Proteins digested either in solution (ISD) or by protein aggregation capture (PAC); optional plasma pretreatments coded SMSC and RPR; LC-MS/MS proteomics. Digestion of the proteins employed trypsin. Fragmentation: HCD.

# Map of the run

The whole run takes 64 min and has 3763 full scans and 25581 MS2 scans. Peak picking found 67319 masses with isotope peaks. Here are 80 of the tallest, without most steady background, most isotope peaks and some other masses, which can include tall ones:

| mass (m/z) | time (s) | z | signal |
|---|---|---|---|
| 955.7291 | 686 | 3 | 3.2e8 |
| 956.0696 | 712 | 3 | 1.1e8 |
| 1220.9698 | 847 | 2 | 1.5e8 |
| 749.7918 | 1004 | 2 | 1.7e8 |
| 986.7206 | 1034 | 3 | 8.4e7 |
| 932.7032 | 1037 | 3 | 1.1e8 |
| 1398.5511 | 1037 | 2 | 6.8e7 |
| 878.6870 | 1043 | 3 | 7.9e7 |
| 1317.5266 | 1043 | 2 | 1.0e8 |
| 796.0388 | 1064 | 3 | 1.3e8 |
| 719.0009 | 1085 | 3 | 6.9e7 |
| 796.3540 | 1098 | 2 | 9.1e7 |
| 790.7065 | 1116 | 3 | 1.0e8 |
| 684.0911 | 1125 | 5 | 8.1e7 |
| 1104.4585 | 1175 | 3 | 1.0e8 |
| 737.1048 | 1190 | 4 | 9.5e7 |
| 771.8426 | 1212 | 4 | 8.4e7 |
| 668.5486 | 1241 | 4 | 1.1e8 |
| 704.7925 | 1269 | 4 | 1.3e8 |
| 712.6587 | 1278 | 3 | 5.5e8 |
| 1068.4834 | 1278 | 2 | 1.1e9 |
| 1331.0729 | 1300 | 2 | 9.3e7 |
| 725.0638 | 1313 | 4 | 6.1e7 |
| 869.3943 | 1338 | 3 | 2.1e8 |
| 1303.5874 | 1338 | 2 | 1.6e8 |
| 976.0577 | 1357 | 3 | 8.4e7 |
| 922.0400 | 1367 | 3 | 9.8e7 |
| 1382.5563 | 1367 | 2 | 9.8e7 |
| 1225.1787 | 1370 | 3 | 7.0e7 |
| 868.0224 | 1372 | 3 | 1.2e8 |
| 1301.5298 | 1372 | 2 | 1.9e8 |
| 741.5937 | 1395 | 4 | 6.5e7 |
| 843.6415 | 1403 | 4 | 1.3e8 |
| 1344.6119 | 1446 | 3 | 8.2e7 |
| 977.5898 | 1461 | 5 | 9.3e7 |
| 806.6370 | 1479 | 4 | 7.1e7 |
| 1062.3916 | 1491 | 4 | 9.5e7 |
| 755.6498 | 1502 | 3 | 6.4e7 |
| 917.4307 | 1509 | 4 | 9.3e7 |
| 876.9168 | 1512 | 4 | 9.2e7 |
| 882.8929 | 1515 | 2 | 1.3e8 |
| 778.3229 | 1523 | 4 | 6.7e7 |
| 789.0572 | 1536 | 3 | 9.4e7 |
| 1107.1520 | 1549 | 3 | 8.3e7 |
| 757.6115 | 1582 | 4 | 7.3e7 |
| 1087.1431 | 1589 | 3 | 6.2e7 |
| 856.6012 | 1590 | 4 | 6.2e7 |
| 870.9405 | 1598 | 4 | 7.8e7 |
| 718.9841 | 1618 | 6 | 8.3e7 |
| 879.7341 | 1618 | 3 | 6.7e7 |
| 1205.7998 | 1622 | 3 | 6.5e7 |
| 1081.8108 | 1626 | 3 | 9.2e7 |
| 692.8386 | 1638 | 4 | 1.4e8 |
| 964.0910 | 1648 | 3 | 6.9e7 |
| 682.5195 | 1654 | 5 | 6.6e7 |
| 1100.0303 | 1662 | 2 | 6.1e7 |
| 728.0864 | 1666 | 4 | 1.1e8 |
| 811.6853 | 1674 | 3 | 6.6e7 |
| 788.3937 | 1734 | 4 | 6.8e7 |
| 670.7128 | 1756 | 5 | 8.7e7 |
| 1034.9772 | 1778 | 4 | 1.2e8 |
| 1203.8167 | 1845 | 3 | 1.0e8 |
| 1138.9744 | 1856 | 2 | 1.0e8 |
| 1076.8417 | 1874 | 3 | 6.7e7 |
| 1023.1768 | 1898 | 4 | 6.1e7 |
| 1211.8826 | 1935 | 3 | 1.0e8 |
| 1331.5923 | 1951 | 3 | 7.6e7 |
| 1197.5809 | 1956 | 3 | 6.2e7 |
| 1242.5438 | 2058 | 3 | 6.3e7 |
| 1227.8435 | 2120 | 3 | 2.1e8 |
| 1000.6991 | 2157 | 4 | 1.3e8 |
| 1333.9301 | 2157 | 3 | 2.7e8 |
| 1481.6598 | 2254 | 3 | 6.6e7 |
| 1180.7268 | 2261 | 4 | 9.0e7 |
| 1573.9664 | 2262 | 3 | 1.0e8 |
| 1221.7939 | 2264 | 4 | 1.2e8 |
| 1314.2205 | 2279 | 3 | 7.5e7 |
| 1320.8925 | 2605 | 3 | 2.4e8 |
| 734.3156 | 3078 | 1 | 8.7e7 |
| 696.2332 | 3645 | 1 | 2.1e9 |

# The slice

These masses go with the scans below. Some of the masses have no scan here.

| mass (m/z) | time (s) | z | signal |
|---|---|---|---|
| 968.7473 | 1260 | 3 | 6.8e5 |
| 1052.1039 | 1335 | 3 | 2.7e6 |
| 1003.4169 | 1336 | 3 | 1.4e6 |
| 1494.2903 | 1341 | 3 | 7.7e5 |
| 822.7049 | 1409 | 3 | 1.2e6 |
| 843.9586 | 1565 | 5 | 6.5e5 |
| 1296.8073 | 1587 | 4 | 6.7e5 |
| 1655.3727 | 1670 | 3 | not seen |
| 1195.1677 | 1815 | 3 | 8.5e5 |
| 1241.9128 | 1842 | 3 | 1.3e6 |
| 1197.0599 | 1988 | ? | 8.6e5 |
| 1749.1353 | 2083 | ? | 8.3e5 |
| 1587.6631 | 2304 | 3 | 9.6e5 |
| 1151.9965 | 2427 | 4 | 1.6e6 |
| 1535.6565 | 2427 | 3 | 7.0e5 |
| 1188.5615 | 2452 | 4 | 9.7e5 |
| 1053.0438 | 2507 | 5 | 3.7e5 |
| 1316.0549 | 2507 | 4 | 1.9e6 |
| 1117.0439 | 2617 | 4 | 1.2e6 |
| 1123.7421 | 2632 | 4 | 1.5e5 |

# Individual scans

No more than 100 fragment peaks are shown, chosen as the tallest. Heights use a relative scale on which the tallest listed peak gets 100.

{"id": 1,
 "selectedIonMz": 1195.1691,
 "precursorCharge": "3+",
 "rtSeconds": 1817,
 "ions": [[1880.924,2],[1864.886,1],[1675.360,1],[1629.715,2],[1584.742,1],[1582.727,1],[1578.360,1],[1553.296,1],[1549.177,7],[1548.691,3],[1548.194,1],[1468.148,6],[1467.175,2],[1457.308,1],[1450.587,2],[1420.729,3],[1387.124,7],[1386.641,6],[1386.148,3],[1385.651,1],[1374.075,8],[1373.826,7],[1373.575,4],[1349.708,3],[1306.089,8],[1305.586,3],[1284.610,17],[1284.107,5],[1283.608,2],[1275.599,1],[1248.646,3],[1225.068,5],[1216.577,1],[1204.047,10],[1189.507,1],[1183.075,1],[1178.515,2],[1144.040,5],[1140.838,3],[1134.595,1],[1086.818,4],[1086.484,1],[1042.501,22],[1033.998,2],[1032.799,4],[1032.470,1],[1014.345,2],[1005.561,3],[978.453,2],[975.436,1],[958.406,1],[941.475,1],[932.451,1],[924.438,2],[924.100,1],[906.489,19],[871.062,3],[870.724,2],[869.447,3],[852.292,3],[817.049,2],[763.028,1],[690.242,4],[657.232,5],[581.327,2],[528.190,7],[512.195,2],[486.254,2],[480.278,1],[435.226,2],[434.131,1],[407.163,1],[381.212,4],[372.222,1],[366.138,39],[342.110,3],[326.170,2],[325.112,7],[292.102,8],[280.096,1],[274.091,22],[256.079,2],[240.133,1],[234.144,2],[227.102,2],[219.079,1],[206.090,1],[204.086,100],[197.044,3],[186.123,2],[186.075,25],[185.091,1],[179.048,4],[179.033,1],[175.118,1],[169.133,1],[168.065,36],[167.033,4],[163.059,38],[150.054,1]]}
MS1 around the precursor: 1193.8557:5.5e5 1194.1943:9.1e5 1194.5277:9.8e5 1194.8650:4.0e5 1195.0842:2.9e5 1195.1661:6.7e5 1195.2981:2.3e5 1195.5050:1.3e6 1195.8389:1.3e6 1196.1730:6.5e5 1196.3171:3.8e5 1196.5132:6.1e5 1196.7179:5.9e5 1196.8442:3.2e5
Identified fragments: 168.065 HexNAc-2H2O, 186.075 HexNAc-H2O, 204.086 HexNAc, 227.102 int(PE), 234.144 y2, 326.170 int(EVP), 366.138 HexHexNAc, 381.212 y3, 480.278 y4, 528.190 Hex2HexNAc, 581.327 y5, 763.028 Y2+++, 817.049 Y3+++, 871.062 Y4+++, 906.489 y8, 958.406 b10-NH3, 975.436 b10, 1005.561 y9, 1042.501 Y1++, 1134.595 y10, 1144.040 Y2++, 1225.068 Y3++, 1248.646 y11, 1306.089 Y4++, 1349.708 y12, 1387.124 Y5++, 1420.729 y13, 1880.924 Y0
Leading candidate: SNSTAATNEVPEVTVFSK plus an N-glycan near 1703 Da; its composition is open (probable, 90%)

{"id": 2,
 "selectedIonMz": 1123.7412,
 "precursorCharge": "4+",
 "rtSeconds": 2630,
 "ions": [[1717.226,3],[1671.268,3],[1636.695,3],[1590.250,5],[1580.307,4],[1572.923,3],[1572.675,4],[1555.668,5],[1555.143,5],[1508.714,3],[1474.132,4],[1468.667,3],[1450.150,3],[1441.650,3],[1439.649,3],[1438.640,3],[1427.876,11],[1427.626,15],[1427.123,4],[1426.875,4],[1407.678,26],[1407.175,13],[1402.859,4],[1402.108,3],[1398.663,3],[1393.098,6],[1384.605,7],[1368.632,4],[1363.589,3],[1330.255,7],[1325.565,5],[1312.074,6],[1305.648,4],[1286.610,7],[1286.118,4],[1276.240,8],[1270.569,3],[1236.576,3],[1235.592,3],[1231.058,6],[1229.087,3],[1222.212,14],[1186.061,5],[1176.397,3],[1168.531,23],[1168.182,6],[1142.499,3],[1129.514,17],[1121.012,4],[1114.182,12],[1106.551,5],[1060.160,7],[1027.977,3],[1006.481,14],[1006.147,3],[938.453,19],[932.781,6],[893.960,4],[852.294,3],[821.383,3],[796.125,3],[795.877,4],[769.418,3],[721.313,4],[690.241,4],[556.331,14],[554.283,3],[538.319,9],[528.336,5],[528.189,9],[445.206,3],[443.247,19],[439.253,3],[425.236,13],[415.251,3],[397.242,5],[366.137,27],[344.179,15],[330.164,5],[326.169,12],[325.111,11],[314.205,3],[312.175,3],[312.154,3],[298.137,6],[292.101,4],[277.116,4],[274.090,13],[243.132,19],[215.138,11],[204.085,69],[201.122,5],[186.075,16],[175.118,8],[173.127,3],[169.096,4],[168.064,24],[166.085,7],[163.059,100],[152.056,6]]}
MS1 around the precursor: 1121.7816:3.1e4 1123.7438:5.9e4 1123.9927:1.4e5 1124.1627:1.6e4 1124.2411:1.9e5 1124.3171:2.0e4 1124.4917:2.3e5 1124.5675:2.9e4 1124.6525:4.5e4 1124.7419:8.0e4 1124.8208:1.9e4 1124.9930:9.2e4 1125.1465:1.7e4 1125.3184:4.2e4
Identified fragments: 168.064 HexNAc-2H2O, 169.096 int(PA), 173.127 int(TV-CO), 175.118 y1, 186.075 HexNAc-H2O, 201.122 int(TV), 204.085 HexNAc, 215.138 a2, 243.132 b2, 274.090 NeuAc-H2O, 277.116 int(EF), 292.101 NeuAc, 298.137 int(PAE), 312.154 int(ETV-H2O), 312.175 y2, 314.205 int(TVL), 326.169 b3-H2O, 330.164 int(ETV), 344.179 b3, 366.137 HexHexNAc, 415.251 a4, 425.236 b4-H2O, 443.247 b4, 445.206 int(PAEF), 528.189 Hex2HexNAc, 528.336 a5, 538.319 b5-H2O, 556.331 b5, 721.313 int(PAEFFE), 938.453 Y1+++, 1006.147 Y2+++, 1027.977 y18++, 1060.160 Y3+++, 1114.182 Y4+++, 1305.648 Y0++, 1407.175 Y1++, 1407.678 Y1++ isotope, 1508.714 Y2++
Leading candidate: IETVLPAEFFEVLSSSQNGSYHR carrying about 1882 Da of N-glycan of unsettled composition (probable, 90%)

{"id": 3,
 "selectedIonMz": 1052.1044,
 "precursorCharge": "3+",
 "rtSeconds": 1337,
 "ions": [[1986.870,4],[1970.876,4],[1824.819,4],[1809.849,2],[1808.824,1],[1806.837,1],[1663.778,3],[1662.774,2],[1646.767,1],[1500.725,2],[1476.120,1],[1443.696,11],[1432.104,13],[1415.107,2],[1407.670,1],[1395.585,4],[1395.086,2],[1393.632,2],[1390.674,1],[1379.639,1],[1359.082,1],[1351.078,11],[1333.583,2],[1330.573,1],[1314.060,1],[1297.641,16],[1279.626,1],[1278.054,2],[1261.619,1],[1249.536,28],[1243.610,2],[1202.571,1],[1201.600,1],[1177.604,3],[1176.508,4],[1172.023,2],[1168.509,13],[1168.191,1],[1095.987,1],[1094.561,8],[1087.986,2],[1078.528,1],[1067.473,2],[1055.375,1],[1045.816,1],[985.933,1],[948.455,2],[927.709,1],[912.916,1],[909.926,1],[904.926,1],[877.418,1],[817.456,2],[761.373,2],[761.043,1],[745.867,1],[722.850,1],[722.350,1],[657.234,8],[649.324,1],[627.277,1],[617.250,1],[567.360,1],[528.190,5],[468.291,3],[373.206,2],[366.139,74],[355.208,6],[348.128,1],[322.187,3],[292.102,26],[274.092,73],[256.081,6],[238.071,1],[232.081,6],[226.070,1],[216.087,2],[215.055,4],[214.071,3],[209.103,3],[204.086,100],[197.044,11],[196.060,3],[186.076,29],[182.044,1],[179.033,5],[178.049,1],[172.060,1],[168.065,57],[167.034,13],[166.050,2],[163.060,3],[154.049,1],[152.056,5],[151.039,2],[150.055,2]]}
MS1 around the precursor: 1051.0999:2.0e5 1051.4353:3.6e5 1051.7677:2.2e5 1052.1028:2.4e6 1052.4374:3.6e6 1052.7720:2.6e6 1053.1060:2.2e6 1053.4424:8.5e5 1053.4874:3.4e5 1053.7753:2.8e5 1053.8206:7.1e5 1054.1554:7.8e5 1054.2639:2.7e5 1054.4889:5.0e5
Identified fragments: 168.065 HexNAc-2H2O, 186.076 HexNAc-H2O, 204.086 HexNAc, 209.103 int(HA), 274.092 NeuAc-H2O, 292.102 NeuAc, 322.187 int(IHA), 355.208 y3, 366.139 HexHexNAc, 468.291 y4, 528.190 Hex2HexNAc, 567.360 y5, 627.277 b5, 649.324 Y1++, 657.234 HexHexNAcNeuAc, 722.350 b6-H2O, 817.456 y7, 877.418 b7, 912.916 Y4++, 948.455 b8, 1094.561 Y0, 1297.641 Y1, 1443.696 Y1+Fuc, 1500.725 Y2, 1646.767 Y2+Fuc, 1662.774 Y3, 1663.778 Y3 isotope, 1824.819 Y4, 1986.870 Y5
Leading candidate: N[+2059.7349]YSYVIHAK (probable, 90%)

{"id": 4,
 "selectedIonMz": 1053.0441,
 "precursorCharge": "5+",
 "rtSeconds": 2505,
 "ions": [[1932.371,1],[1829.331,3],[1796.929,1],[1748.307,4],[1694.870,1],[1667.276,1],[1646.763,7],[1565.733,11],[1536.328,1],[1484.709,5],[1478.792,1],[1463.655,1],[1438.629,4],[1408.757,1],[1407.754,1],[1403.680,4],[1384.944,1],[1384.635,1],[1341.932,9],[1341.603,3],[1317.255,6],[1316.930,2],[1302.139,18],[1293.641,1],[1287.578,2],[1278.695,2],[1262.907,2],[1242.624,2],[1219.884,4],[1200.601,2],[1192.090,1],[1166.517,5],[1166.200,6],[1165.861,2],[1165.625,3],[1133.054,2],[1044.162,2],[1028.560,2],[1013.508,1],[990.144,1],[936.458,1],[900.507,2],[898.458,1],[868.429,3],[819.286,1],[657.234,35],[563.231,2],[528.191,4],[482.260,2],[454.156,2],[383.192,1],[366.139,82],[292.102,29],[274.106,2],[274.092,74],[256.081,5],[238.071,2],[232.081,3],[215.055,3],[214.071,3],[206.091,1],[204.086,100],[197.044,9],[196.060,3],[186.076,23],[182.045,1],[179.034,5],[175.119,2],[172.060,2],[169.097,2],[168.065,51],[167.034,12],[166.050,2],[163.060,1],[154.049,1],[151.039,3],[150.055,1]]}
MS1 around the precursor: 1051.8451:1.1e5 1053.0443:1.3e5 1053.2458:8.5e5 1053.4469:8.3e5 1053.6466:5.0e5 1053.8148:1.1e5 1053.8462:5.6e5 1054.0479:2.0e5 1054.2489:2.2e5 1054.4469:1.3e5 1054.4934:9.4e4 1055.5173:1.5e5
Identified fragments: 168.065 HexNAc-2H2O, 175.119 y1, 186.076 HexNAc-H2O, 204.086 HexNAc, 274.092 NeuAc-H2O, 292.102 NeuAc, 366.139 HexHexNAc, 528.191 Hex2HexNAc, 657.234 HexHexNAcNeuAc, 868.429 Y1+++, 898.458 y15++, 900.507 y7, 990.144 Y3+++, 1013.508 y17++, 1028.560 y8, 1044.162 Y4+++, 1165.625 y9, 1200.601 Y0++, 1278.695 y10, 1302.139 Y1++, 1403.680 Y2++, 1407.754 y11, 1408.757 y11 isotope, 1478.792 y12, 1484.709 Y3++, 1565.733 Y4++, 1646.763 Y5++, 1694.870 y14
Leading candidate: FN[+2861.0001]LTETSEAEIHQSFQHLLR (probable, 90%)

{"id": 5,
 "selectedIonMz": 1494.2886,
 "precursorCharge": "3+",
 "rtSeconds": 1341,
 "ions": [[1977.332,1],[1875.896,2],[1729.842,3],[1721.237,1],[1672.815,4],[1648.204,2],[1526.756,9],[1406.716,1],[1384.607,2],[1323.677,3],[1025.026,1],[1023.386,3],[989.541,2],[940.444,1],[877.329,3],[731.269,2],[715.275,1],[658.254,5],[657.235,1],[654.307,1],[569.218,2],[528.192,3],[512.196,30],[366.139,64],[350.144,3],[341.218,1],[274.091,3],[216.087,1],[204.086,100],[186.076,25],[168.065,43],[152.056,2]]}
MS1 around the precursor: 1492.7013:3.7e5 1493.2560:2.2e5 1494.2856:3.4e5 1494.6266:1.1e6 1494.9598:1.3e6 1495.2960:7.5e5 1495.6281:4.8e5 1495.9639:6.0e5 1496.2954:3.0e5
Identified fragments: none
Leading candidate: not identified

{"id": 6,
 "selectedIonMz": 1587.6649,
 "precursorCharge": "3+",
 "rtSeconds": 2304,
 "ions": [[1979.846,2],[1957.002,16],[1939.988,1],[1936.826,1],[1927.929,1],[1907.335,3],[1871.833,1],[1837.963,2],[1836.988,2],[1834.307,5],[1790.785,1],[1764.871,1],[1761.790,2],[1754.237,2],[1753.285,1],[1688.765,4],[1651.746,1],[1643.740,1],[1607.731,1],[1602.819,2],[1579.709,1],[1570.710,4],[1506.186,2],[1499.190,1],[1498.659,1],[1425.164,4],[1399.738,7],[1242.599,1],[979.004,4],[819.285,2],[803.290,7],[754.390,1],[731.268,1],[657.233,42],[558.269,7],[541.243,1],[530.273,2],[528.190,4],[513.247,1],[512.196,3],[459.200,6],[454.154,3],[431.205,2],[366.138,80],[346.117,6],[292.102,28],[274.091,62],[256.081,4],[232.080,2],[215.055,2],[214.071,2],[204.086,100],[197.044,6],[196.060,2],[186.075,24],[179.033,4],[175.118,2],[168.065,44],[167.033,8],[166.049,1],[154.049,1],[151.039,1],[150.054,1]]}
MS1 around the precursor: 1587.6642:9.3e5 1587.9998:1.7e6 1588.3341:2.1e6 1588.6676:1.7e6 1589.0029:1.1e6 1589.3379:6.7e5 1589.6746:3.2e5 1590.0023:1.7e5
Identified fragments: none
Leading candidate: none found

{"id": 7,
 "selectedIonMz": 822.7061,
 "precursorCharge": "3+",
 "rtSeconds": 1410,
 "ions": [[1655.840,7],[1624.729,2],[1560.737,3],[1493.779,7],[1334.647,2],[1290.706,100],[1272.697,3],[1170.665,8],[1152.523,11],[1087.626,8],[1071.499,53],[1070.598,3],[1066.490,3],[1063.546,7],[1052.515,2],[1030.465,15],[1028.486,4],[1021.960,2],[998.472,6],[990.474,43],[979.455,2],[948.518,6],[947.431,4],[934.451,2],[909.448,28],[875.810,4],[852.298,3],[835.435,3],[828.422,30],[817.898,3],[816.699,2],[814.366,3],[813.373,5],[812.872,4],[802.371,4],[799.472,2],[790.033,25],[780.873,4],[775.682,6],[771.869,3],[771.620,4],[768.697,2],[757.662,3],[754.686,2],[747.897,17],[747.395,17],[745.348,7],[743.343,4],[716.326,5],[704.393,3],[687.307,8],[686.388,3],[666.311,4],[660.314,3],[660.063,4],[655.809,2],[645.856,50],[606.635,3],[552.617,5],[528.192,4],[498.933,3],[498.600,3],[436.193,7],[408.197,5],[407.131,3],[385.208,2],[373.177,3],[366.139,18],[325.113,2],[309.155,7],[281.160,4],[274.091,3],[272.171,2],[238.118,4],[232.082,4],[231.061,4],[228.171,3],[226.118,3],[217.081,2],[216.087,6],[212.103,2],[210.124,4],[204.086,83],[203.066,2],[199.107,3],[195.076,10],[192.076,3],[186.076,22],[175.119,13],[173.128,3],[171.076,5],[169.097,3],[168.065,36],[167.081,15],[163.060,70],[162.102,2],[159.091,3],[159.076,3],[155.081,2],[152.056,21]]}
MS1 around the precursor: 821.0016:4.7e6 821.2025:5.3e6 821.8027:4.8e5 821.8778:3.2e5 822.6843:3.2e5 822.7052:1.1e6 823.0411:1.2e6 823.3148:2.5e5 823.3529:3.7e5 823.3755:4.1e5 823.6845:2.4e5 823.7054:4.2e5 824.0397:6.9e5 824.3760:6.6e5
Identified fragments: 168.065 HexNAc-2H2O, 175.119 y1, 186.076 HexNAc-H2O, 204.086 HexNAc, 228.171 b2, 366.139 HexHexNAc, 498.600 Y2+++, 498.933 Y2+++ isotope, 528.192 Hex2HexNAc, 552.617 Y3+++, 606.635 Y4+++, 645.856 Y1++, 686.388 b6, 747.395 Y2++, 747.897 Y2++ isotope, 799.472 b7, 828.422 Y3++, 909.448 Y4++, 990.474 Y5++, 1087.626 Y0, 1290.706 Y1, 1493.779 Y2, 1655.840 Y3
Leading candidate: VKDLMVIN[+1378.4757]R (probable, 90%)

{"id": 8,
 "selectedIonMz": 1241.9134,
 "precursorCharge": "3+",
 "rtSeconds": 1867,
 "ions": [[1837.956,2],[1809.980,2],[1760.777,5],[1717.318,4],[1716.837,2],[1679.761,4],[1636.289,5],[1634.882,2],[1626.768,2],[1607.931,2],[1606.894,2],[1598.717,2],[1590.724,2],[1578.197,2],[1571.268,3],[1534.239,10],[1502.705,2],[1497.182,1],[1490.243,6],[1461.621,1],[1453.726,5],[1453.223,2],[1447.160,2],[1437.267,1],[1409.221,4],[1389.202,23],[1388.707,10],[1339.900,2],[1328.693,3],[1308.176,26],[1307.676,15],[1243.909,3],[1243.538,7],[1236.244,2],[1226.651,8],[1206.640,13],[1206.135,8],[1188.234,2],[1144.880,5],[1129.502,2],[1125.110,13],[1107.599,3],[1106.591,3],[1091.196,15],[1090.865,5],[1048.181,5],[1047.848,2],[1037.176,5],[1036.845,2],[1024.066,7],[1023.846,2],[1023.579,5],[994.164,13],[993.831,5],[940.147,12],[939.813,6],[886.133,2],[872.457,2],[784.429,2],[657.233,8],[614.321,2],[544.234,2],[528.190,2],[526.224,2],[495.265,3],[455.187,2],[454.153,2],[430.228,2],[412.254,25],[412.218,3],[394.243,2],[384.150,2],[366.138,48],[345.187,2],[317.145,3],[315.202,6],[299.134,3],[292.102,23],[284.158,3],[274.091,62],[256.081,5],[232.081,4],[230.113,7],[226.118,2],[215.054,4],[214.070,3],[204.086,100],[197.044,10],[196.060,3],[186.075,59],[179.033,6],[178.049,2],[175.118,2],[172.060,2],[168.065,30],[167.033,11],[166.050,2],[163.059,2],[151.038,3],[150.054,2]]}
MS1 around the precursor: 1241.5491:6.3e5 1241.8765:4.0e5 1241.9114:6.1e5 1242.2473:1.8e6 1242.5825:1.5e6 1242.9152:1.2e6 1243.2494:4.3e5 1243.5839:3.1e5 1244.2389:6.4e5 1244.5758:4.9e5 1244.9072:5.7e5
Identified fragments: none
Leading candidate: no confident match

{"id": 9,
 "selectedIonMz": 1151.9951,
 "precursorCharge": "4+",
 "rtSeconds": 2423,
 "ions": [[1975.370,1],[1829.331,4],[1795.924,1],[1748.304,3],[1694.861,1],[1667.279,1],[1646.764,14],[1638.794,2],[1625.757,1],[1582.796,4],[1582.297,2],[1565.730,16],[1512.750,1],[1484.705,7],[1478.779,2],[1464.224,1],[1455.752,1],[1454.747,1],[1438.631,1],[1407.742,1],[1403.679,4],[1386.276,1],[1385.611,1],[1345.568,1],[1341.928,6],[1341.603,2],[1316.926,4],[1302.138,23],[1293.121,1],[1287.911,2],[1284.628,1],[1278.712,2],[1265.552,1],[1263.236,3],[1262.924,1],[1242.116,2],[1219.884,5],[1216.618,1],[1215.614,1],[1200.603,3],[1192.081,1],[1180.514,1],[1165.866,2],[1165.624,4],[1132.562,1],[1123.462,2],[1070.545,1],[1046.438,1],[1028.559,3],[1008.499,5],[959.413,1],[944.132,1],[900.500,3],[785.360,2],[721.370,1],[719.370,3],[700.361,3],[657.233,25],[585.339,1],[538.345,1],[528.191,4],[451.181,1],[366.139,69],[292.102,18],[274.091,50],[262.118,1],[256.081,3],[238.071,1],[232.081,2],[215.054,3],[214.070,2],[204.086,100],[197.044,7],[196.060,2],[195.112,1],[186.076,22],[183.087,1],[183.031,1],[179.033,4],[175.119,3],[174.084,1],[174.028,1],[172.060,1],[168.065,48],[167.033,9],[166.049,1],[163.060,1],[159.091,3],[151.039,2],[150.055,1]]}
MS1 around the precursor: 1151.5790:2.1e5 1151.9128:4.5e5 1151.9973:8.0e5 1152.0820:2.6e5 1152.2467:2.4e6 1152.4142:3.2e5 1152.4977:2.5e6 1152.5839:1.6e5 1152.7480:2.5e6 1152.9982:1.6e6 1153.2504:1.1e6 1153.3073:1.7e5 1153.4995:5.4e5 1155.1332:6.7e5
Identified fragments: 168.065 HexNAc-2H2O, 175.119 y1, 186.076 HexNAc-H2O, 204.086 HexNAc, 262.118 b2, 274.091 NeuAc-H2O, 292.102 NeuAc, 366.139 HexHexNAc, 528.191 Hex2HexNAc, 538.345 y4, 657.233 HexHexNAcNeuAc, 785.360 b14-H2O++, 900.500 y7, 1028.559 y8, 1165.624 y9, 1200.603 Y0++, 1278.712 y10, 1302.138 Y1++, 1403.679 Y2++, 1407.742 y11, 1478.779 y12, 1484.705 Y3++, 1565.730 Y4++, 1646.764 Y5++, 1694.861 y14, 1795.924 y15
Leading candidate: FN[+2204.7724]LTETSEAEIHQSFQHLLR (probable, 90%)

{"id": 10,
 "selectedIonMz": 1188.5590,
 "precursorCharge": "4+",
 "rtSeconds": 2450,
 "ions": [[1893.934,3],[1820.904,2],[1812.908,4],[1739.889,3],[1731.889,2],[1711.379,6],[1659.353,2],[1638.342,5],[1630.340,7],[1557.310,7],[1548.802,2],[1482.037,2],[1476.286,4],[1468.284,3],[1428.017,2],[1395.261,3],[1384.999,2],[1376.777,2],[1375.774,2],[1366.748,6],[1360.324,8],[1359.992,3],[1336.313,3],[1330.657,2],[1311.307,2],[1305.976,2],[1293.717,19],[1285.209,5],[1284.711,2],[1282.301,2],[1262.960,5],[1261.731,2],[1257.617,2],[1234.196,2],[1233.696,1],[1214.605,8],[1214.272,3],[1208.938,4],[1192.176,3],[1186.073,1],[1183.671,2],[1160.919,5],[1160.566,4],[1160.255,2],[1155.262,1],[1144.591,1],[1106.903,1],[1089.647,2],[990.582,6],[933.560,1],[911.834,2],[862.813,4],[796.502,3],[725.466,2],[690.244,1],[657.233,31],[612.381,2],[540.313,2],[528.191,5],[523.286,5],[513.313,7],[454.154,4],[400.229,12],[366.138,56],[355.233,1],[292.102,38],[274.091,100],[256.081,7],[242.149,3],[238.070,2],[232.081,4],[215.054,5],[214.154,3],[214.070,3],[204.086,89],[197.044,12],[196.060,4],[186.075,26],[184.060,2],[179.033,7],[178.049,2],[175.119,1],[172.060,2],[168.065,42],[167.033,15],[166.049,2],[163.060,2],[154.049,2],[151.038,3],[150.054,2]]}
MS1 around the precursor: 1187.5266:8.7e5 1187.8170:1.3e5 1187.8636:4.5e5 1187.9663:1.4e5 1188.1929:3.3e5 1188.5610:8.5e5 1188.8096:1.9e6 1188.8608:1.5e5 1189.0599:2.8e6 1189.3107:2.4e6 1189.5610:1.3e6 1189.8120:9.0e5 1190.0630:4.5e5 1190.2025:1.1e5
Identified fragments: 168.065 HexNAc-2H2O, 175.119 y1, 186.075 HexNAc-H2O, 204.086 HexNAc, 214.154 a2, 242.149 b2, 274.091 NeuAc-H2O, 292.102 NeuAc, 355.233 b3, 366.138 HexHexNAc, 400.229 y4, 513.313 y5, 523.286 b5-NH3, 528.191 Hex2HexNAc, 540.313 b5, 612.381 y6, 657.233 HexHexNAcNeuAc, 725.466 y7, 796.502 y8, 862.813 Y1+++, 933.560 y9, 990.582 y10, 1089.647 y11, 1192.176 Y0++, 1261.731 y13, 1293.717 Y1++, 1366.748 Y1+Fuc++, 1375.774 y14, 1376.777 y14 isotope, 1395.261 Y2++, 1468.284 Y2+Fuc++, 1476.286 Y3++, 1557.310 Y4++, 1638.342 Y5++
Leading candidate: QLINALQINNTAVGHALVLPAGR with an N-glycan of about 2368 Da, composition not settled (probable, 90%)

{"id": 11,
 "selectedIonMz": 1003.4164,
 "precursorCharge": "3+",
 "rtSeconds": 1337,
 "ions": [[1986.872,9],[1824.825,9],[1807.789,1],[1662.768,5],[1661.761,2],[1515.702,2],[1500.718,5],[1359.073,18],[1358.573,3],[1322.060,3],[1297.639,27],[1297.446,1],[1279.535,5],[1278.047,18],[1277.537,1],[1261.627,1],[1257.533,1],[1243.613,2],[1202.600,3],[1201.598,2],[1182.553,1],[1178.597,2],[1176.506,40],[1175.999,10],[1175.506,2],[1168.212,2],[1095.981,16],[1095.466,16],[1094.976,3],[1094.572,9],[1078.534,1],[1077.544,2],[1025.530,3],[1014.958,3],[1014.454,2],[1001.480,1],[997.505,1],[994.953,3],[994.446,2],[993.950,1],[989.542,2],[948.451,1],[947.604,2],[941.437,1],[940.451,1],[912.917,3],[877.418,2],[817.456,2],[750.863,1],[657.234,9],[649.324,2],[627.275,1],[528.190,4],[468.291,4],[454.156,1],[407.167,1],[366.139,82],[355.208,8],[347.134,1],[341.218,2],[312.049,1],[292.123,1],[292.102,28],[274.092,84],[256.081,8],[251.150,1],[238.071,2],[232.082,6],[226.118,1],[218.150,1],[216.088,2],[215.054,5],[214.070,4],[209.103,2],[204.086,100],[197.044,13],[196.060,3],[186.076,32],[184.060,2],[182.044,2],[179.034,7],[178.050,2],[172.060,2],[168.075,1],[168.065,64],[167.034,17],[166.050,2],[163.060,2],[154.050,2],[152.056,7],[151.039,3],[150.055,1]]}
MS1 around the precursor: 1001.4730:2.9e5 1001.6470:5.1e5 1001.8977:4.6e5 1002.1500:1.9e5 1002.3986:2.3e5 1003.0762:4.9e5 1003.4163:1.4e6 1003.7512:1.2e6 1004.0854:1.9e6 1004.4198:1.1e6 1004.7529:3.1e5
Identified fragments: 168.065 HexNAc-2H2O, 186.076 HexNAc-H2O, 204.086 HexNAc, 209.103 int(HA), 218.150 y2, 251.150 int(IH), 274.092 NeuAc-H2O, 292.102 NeuAc, 347.134 b3-H2O, 355.208 y3, 366.139 HexHexNAc, 468.291 y4, 528.190 Hex2HexNAc, 627.275 b5, 649.324 Y1++, 657.234 HexHexNAcNeuAc, 750.863 Y2++, 817.456 y7, 877.418 b7, 912.917 Y4++, 948.451 b8, 993.950 Y5++, 994.446 Y5++ isotope, 994.953 Y5++ 2nd isotope, 1297.639 Y1, 1500.718 Y2, 1662.768 Y3, 1824.825 Y4, 1986.872 Y5
Leading candidate: N[+1913.6770]YSYVIHAK (probable, 90%)

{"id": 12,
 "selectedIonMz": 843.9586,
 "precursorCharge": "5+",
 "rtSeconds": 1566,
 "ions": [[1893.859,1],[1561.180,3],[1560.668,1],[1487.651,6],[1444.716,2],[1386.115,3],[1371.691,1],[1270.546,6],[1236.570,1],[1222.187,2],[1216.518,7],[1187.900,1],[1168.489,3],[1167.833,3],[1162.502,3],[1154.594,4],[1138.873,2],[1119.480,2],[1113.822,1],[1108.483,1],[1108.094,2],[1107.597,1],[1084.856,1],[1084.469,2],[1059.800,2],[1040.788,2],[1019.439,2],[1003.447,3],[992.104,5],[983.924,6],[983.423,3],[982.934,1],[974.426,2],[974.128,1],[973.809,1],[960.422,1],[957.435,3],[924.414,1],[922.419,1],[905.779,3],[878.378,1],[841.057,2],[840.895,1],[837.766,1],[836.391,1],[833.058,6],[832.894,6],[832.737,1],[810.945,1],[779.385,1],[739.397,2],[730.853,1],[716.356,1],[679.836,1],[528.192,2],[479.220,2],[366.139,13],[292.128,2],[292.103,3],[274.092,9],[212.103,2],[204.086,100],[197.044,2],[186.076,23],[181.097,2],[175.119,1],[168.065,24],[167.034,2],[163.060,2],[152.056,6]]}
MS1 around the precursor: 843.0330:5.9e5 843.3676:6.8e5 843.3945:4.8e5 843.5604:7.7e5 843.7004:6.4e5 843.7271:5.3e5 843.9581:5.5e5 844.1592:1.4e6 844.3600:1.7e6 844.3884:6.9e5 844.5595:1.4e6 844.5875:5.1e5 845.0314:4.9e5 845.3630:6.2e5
Identified fragments: none
Leading candidate: unknown

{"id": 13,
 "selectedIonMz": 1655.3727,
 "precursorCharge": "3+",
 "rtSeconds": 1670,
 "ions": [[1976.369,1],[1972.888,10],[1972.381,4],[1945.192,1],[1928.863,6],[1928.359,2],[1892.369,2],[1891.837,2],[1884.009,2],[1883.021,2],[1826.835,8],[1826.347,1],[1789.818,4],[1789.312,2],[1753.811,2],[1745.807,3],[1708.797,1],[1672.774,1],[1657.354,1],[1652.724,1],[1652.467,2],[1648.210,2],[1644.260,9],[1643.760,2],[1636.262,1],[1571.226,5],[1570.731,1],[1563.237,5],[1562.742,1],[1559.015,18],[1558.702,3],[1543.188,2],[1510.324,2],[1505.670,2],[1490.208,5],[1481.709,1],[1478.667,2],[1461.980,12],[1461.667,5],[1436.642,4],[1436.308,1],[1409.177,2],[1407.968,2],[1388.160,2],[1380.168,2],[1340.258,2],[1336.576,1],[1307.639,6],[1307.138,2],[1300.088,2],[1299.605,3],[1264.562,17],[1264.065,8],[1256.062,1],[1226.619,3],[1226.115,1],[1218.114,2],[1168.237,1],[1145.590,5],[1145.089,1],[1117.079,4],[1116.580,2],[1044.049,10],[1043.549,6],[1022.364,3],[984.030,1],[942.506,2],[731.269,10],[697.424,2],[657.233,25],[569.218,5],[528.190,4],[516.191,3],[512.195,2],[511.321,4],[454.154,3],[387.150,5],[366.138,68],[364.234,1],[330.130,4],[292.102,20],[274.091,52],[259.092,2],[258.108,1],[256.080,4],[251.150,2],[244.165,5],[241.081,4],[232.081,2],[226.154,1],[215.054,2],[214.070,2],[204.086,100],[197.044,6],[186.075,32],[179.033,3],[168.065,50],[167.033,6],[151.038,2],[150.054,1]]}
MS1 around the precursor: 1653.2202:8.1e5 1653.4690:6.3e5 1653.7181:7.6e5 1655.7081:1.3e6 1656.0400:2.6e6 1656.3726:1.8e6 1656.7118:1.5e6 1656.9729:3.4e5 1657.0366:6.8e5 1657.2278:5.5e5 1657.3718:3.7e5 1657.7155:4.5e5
Identified fragments: 168.065 HexNAc-2H2O, 186.075 HexNAc-H2O, 204.086 HexNAc, 226.154 y2-H2O, 244.165 y2, 251.150 b2, 274.091 NeuAc-H2O, 292.102 NeuAc, 364.234 b3, 366.138 HexHexNAc, 511.321 y5, 512.195 HexHexNAcFuc, 528.190 Hex2HexNAc, 657.233 HexHexNAcNeuAc, 697.424 y7, 1043.549 Y1++, 1044.049 Y1++ isotope, 1116.580 Y1+Fuc++, 1117.079 Y1+Fuc++ isotope, 1145.089 Y2++, 1218.114 Y2+Fuc++, 1226.115 Y3++, 1226.619 Y3++ isotope, 1307.138 Y4++, 1388.160 Y5++, 1883.021 Y0, 1884.009 Y0 isotope
Leading candidate: LHINHNN[+3081.0947]LTESVGPLPK (probable, 90%)

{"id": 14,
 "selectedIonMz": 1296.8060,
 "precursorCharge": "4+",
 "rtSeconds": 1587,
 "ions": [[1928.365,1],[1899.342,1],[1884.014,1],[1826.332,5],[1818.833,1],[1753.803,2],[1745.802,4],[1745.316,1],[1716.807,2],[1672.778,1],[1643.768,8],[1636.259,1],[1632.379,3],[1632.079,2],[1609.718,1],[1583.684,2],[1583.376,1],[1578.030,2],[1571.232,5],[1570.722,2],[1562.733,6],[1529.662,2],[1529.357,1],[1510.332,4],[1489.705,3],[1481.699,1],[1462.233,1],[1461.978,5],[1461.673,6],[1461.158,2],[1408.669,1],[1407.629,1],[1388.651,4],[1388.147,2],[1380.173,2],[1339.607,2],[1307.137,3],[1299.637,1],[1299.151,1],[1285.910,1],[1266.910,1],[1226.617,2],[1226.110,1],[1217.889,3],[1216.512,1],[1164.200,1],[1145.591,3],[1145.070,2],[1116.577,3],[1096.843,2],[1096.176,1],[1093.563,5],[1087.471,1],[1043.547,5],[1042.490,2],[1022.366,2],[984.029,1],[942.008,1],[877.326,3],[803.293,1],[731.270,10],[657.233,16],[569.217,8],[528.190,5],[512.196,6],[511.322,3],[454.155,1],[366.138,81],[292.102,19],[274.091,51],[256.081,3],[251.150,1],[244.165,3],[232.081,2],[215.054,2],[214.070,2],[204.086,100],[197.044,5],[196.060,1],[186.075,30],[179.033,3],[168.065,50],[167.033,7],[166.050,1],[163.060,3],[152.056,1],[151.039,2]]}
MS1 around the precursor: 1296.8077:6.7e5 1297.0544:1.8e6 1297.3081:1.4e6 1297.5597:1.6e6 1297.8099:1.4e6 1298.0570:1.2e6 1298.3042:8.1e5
Identified fragments: none
Leading candidate: unassigned

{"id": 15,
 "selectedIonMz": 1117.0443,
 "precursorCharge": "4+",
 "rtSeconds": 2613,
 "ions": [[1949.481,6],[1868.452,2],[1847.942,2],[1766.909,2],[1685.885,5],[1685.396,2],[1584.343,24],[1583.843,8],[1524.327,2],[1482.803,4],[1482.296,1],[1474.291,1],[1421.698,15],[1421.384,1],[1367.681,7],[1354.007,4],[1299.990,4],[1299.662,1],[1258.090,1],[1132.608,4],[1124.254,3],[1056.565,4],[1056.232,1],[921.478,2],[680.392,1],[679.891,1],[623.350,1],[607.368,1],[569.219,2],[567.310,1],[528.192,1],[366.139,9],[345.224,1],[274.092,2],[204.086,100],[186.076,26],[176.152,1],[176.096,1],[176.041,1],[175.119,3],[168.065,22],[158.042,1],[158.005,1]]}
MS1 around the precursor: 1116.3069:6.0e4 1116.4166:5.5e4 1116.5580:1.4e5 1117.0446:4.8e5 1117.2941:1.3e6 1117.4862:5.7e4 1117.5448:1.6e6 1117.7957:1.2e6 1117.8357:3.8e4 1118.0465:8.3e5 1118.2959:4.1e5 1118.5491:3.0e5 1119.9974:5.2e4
Identified fragments: 168.065 HexNAc-2H2O, 175.119 y1, 186.076 HexNAc-H2O, 204.086 HexNAc, 345.224 y3, 366.139 HexHexNAc, 528.192 Hex2HexNAc, 607.368 b5, 623.350 b11++, 679.891 b12++, 680.392 b12++ isotope, 921.478 y8, 1056.232 Y1+++, 1056.565 Y1+++ isotope, 1132.608 b10, 1482.296 Y0++, 1482.803 Y0++ isotope, 1583.843 Y1++, 1584.343 Y1++ isotope
Leading candidate: LSLHRPALEDLLLGSEAN[+1501.5553]LTC[+57.0215]TLTGLR (probable, 90%)

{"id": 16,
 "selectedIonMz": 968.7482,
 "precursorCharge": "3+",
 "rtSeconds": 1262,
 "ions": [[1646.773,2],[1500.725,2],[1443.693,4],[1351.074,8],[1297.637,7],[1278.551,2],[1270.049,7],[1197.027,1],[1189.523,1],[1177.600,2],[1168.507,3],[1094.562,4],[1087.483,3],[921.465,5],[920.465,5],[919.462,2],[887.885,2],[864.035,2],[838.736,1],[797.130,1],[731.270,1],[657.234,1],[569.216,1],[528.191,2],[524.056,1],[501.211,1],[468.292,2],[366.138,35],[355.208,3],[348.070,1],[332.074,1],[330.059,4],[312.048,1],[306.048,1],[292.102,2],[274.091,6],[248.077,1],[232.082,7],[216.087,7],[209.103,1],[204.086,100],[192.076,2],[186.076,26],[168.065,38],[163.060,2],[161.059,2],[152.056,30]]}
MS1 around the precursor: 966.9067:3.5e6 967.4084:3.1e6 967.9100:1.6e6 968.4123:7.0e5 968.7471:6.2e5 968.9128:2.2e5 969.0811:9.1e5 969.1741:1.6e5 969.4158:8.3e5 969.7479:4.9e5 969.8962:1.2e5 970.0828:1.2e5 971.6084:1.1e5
Identified fragments: 168.065 HexNAc-2H2O, 186.076 HexNAc-H2O, 204.086 HexNAc, 209.103 int(HA), 355.208 y3, 366.138 HexHexNAc, 468.292 y4, 528.191 Hex2HexNAc, 1094.562 Y0, 1297.637 Y1, 1443.693 Y1+Fuc, 1500.725 Y2, 1646.773 Y2+Fuc
Leading candidate: NYSYVIHAK with an N-glycan of about 1810 Da, composition not settled (probable, 90%)

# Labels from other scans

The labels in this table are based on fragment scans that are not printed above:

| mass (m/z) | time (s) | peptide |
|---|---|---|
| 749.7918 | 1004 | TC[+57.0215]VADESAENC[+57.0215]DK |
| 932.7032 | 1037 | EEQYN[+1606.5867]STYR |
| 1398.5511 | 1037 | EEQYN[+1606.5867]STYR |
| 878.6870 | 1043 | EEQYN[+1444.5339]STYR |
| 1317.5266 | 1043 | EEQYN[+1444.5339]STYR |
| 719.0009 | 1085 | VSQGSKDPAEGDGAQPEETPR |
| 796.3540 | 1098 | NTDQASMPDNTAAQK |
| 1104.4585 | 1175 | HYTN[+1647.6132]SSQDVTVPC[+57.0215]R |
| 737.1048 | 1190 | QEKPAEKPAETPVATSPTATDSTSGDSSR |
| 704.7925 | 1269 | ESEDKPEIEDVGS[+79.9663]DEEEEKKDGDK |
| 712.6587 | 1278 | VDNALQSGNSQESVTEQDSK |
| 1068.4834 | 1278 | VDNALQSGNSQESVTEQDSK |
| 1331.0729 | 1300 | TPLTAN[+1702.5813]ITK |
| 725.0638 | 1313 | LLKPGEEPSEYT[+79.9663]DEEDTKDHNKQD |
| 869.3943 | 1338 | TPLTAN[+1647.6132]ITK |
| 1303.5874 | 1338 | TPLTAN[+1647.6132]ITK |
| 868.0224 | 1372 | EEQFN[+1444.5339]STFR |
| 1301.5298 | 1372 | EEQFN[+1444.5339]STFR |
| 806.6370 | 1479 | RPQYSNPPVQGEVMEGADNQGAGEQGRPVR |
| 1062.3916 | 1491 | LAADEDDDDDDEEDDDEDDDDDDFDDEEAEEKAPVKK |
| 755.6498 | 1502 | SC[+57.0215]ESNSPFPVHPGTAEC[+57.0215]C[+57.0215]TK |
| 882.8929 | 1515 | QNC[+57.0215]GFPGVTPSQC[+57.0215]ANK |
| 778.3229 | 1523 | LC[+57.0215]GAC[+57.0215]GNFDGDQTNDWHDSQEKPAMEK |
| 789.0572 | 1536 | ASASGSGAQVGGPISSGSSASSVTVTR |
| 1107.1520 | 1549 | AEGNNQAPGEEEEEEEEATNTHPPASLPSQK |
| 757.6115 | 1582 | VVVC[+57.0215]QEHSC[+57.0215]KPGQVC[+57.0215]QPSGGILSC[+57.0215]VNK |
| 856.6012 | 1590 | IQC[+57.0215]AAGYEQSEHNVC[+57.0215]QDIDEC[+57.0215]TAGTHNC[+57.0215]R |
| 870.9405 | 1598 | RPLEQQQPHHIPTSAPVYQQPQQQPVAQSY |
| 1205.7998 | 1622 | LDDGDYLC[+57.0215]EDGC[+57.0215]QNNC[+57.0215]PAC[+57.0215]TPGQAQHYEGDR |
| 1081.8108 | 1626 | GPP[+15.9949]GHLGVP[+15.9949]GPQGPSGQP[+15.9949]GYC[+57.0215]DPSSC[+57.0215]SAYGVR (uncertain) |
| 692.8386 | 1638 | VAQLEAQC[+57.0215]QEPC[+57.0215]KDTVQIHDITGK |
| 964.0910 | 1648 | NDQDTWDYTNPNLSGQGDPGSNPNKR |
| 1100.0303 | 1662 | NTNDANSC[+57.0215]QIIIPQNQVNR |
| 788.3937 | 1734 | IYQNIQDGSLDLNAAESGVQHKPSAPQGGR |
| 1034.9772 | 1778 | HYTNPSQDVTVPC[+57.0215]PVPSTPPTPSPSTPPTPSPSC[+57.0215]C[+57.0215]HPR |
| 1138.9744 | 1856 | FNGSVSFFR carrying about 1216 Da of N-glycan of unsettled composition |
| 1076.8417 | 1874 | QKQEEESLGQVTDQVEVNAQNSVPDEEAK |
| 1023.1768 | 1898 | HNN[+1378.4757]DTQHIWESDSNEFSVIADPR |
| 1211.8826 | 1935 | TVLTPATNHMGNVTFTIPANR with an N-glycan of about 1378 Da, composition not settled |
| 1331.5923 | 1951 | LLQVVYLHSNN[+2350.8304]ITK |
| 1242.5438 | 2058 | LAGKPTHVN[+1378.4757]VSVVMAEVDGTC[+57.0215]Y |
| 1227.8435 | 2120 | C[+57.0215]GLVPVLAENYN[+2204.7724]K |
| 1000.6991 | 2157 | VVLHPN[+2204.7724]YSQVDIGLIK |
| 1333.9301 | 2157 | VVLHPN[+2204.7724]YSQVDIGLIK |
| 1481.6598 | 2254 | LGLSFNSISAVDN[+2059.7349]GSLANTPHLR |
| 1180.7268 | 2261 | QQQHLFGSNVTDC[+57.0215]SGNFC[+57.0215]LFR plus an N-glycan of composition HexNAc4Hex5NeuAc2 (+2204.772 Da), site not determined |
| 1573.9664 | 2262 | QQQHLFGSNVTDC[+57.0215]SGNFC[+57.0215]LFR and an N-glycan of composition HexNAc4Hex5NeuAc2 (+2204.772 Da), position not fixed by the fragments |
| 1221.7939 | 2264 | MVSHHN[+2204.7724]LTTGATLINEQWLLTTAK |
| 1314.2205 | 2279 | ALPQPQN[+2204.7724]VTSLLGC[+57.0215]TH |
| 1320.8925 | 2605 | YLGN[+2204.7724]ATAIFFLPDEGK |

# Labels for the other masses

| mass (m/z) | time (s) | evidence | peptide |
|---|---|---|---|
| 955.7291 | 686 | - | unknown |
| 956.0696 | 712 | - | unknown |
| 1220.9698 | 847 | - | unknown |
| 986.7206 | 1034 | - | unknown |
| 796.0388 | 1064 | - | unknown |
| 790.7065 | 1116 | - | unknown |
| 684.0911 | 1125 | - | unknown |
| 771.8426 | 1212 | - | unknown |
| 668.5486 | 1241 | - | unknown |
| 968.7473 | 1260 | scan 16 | NYSYVIHAK plus an N-glycan near 1810 Da; its composition is open |
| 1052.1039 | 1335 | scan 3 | N[+2059.7349]YSYVIHAK |
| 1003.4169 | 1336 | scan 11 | N[+1913.6770]YSYVIHAK |
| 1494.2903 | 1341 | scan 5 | unknown |
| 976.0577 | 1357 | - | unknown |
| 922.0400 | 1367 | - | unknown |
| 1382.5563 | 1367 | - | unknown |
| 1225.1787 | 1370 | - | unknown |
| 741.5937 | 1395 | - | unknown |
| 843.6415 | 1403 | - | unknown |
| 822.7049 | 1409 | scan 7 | VKDLMVIN[+1378.4757]R |
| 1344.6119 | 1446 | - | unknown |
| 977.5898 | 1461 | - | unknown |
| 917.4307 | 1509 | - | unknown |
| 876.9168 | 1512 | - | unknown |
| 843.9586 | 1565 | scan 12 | unknown |
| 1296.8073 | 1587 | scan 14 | unknown |
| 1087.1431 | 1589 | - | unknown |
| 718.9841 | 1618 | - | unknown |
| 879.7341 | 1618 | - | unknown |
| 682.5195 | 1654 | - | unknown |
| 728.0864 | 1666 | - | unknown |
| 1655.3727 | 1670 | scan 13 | LHINHNN[+3081.0947]LTESVGPLPK |
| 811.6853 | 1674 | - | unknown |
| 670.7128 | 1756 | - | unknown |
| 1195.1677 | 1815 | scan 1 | SNSTAATNEVPEVTVFSK, glycosylated (about 1703 Da of glycan, composition uncertain) |
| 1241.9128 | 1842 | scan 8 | unknown |
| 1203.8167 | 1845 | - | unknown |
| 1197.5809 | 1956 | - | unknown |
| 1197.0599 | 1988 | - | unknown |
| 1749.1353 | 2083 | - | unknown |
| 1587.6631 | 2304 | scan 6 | unknown |
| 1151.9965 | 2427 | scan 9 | FN[+2204.7724]LTETSEAEIHQSFQHLLR |
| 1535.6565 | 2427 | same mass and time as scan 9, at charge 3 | FN[+2204.7724]LTETSEAEIHQSFQHLLR |
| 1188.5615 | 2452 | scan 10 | QLINALQINNTAVGHALVLPAGR, glycosylated (about 2368 Da of glycan, composition uncertain) |
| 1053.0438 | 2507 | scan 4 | FN[+2861.0001]LTETSEAEIHQSFQHLLR |
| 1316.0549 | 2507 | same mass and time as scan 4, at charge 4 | FN[+2861.0001]LTETSEAEIHQSFQHLLR |
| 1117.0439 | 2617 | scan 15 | LSLHRPALEDLLLGSEAN[+1501.5553]LTC[+57.0215]TLTGLR |
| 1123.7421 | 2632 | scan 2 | IETVLPAEFFEVLSSSQNGSYHR plus an N-glycan near 1882 Da; its composition is open |
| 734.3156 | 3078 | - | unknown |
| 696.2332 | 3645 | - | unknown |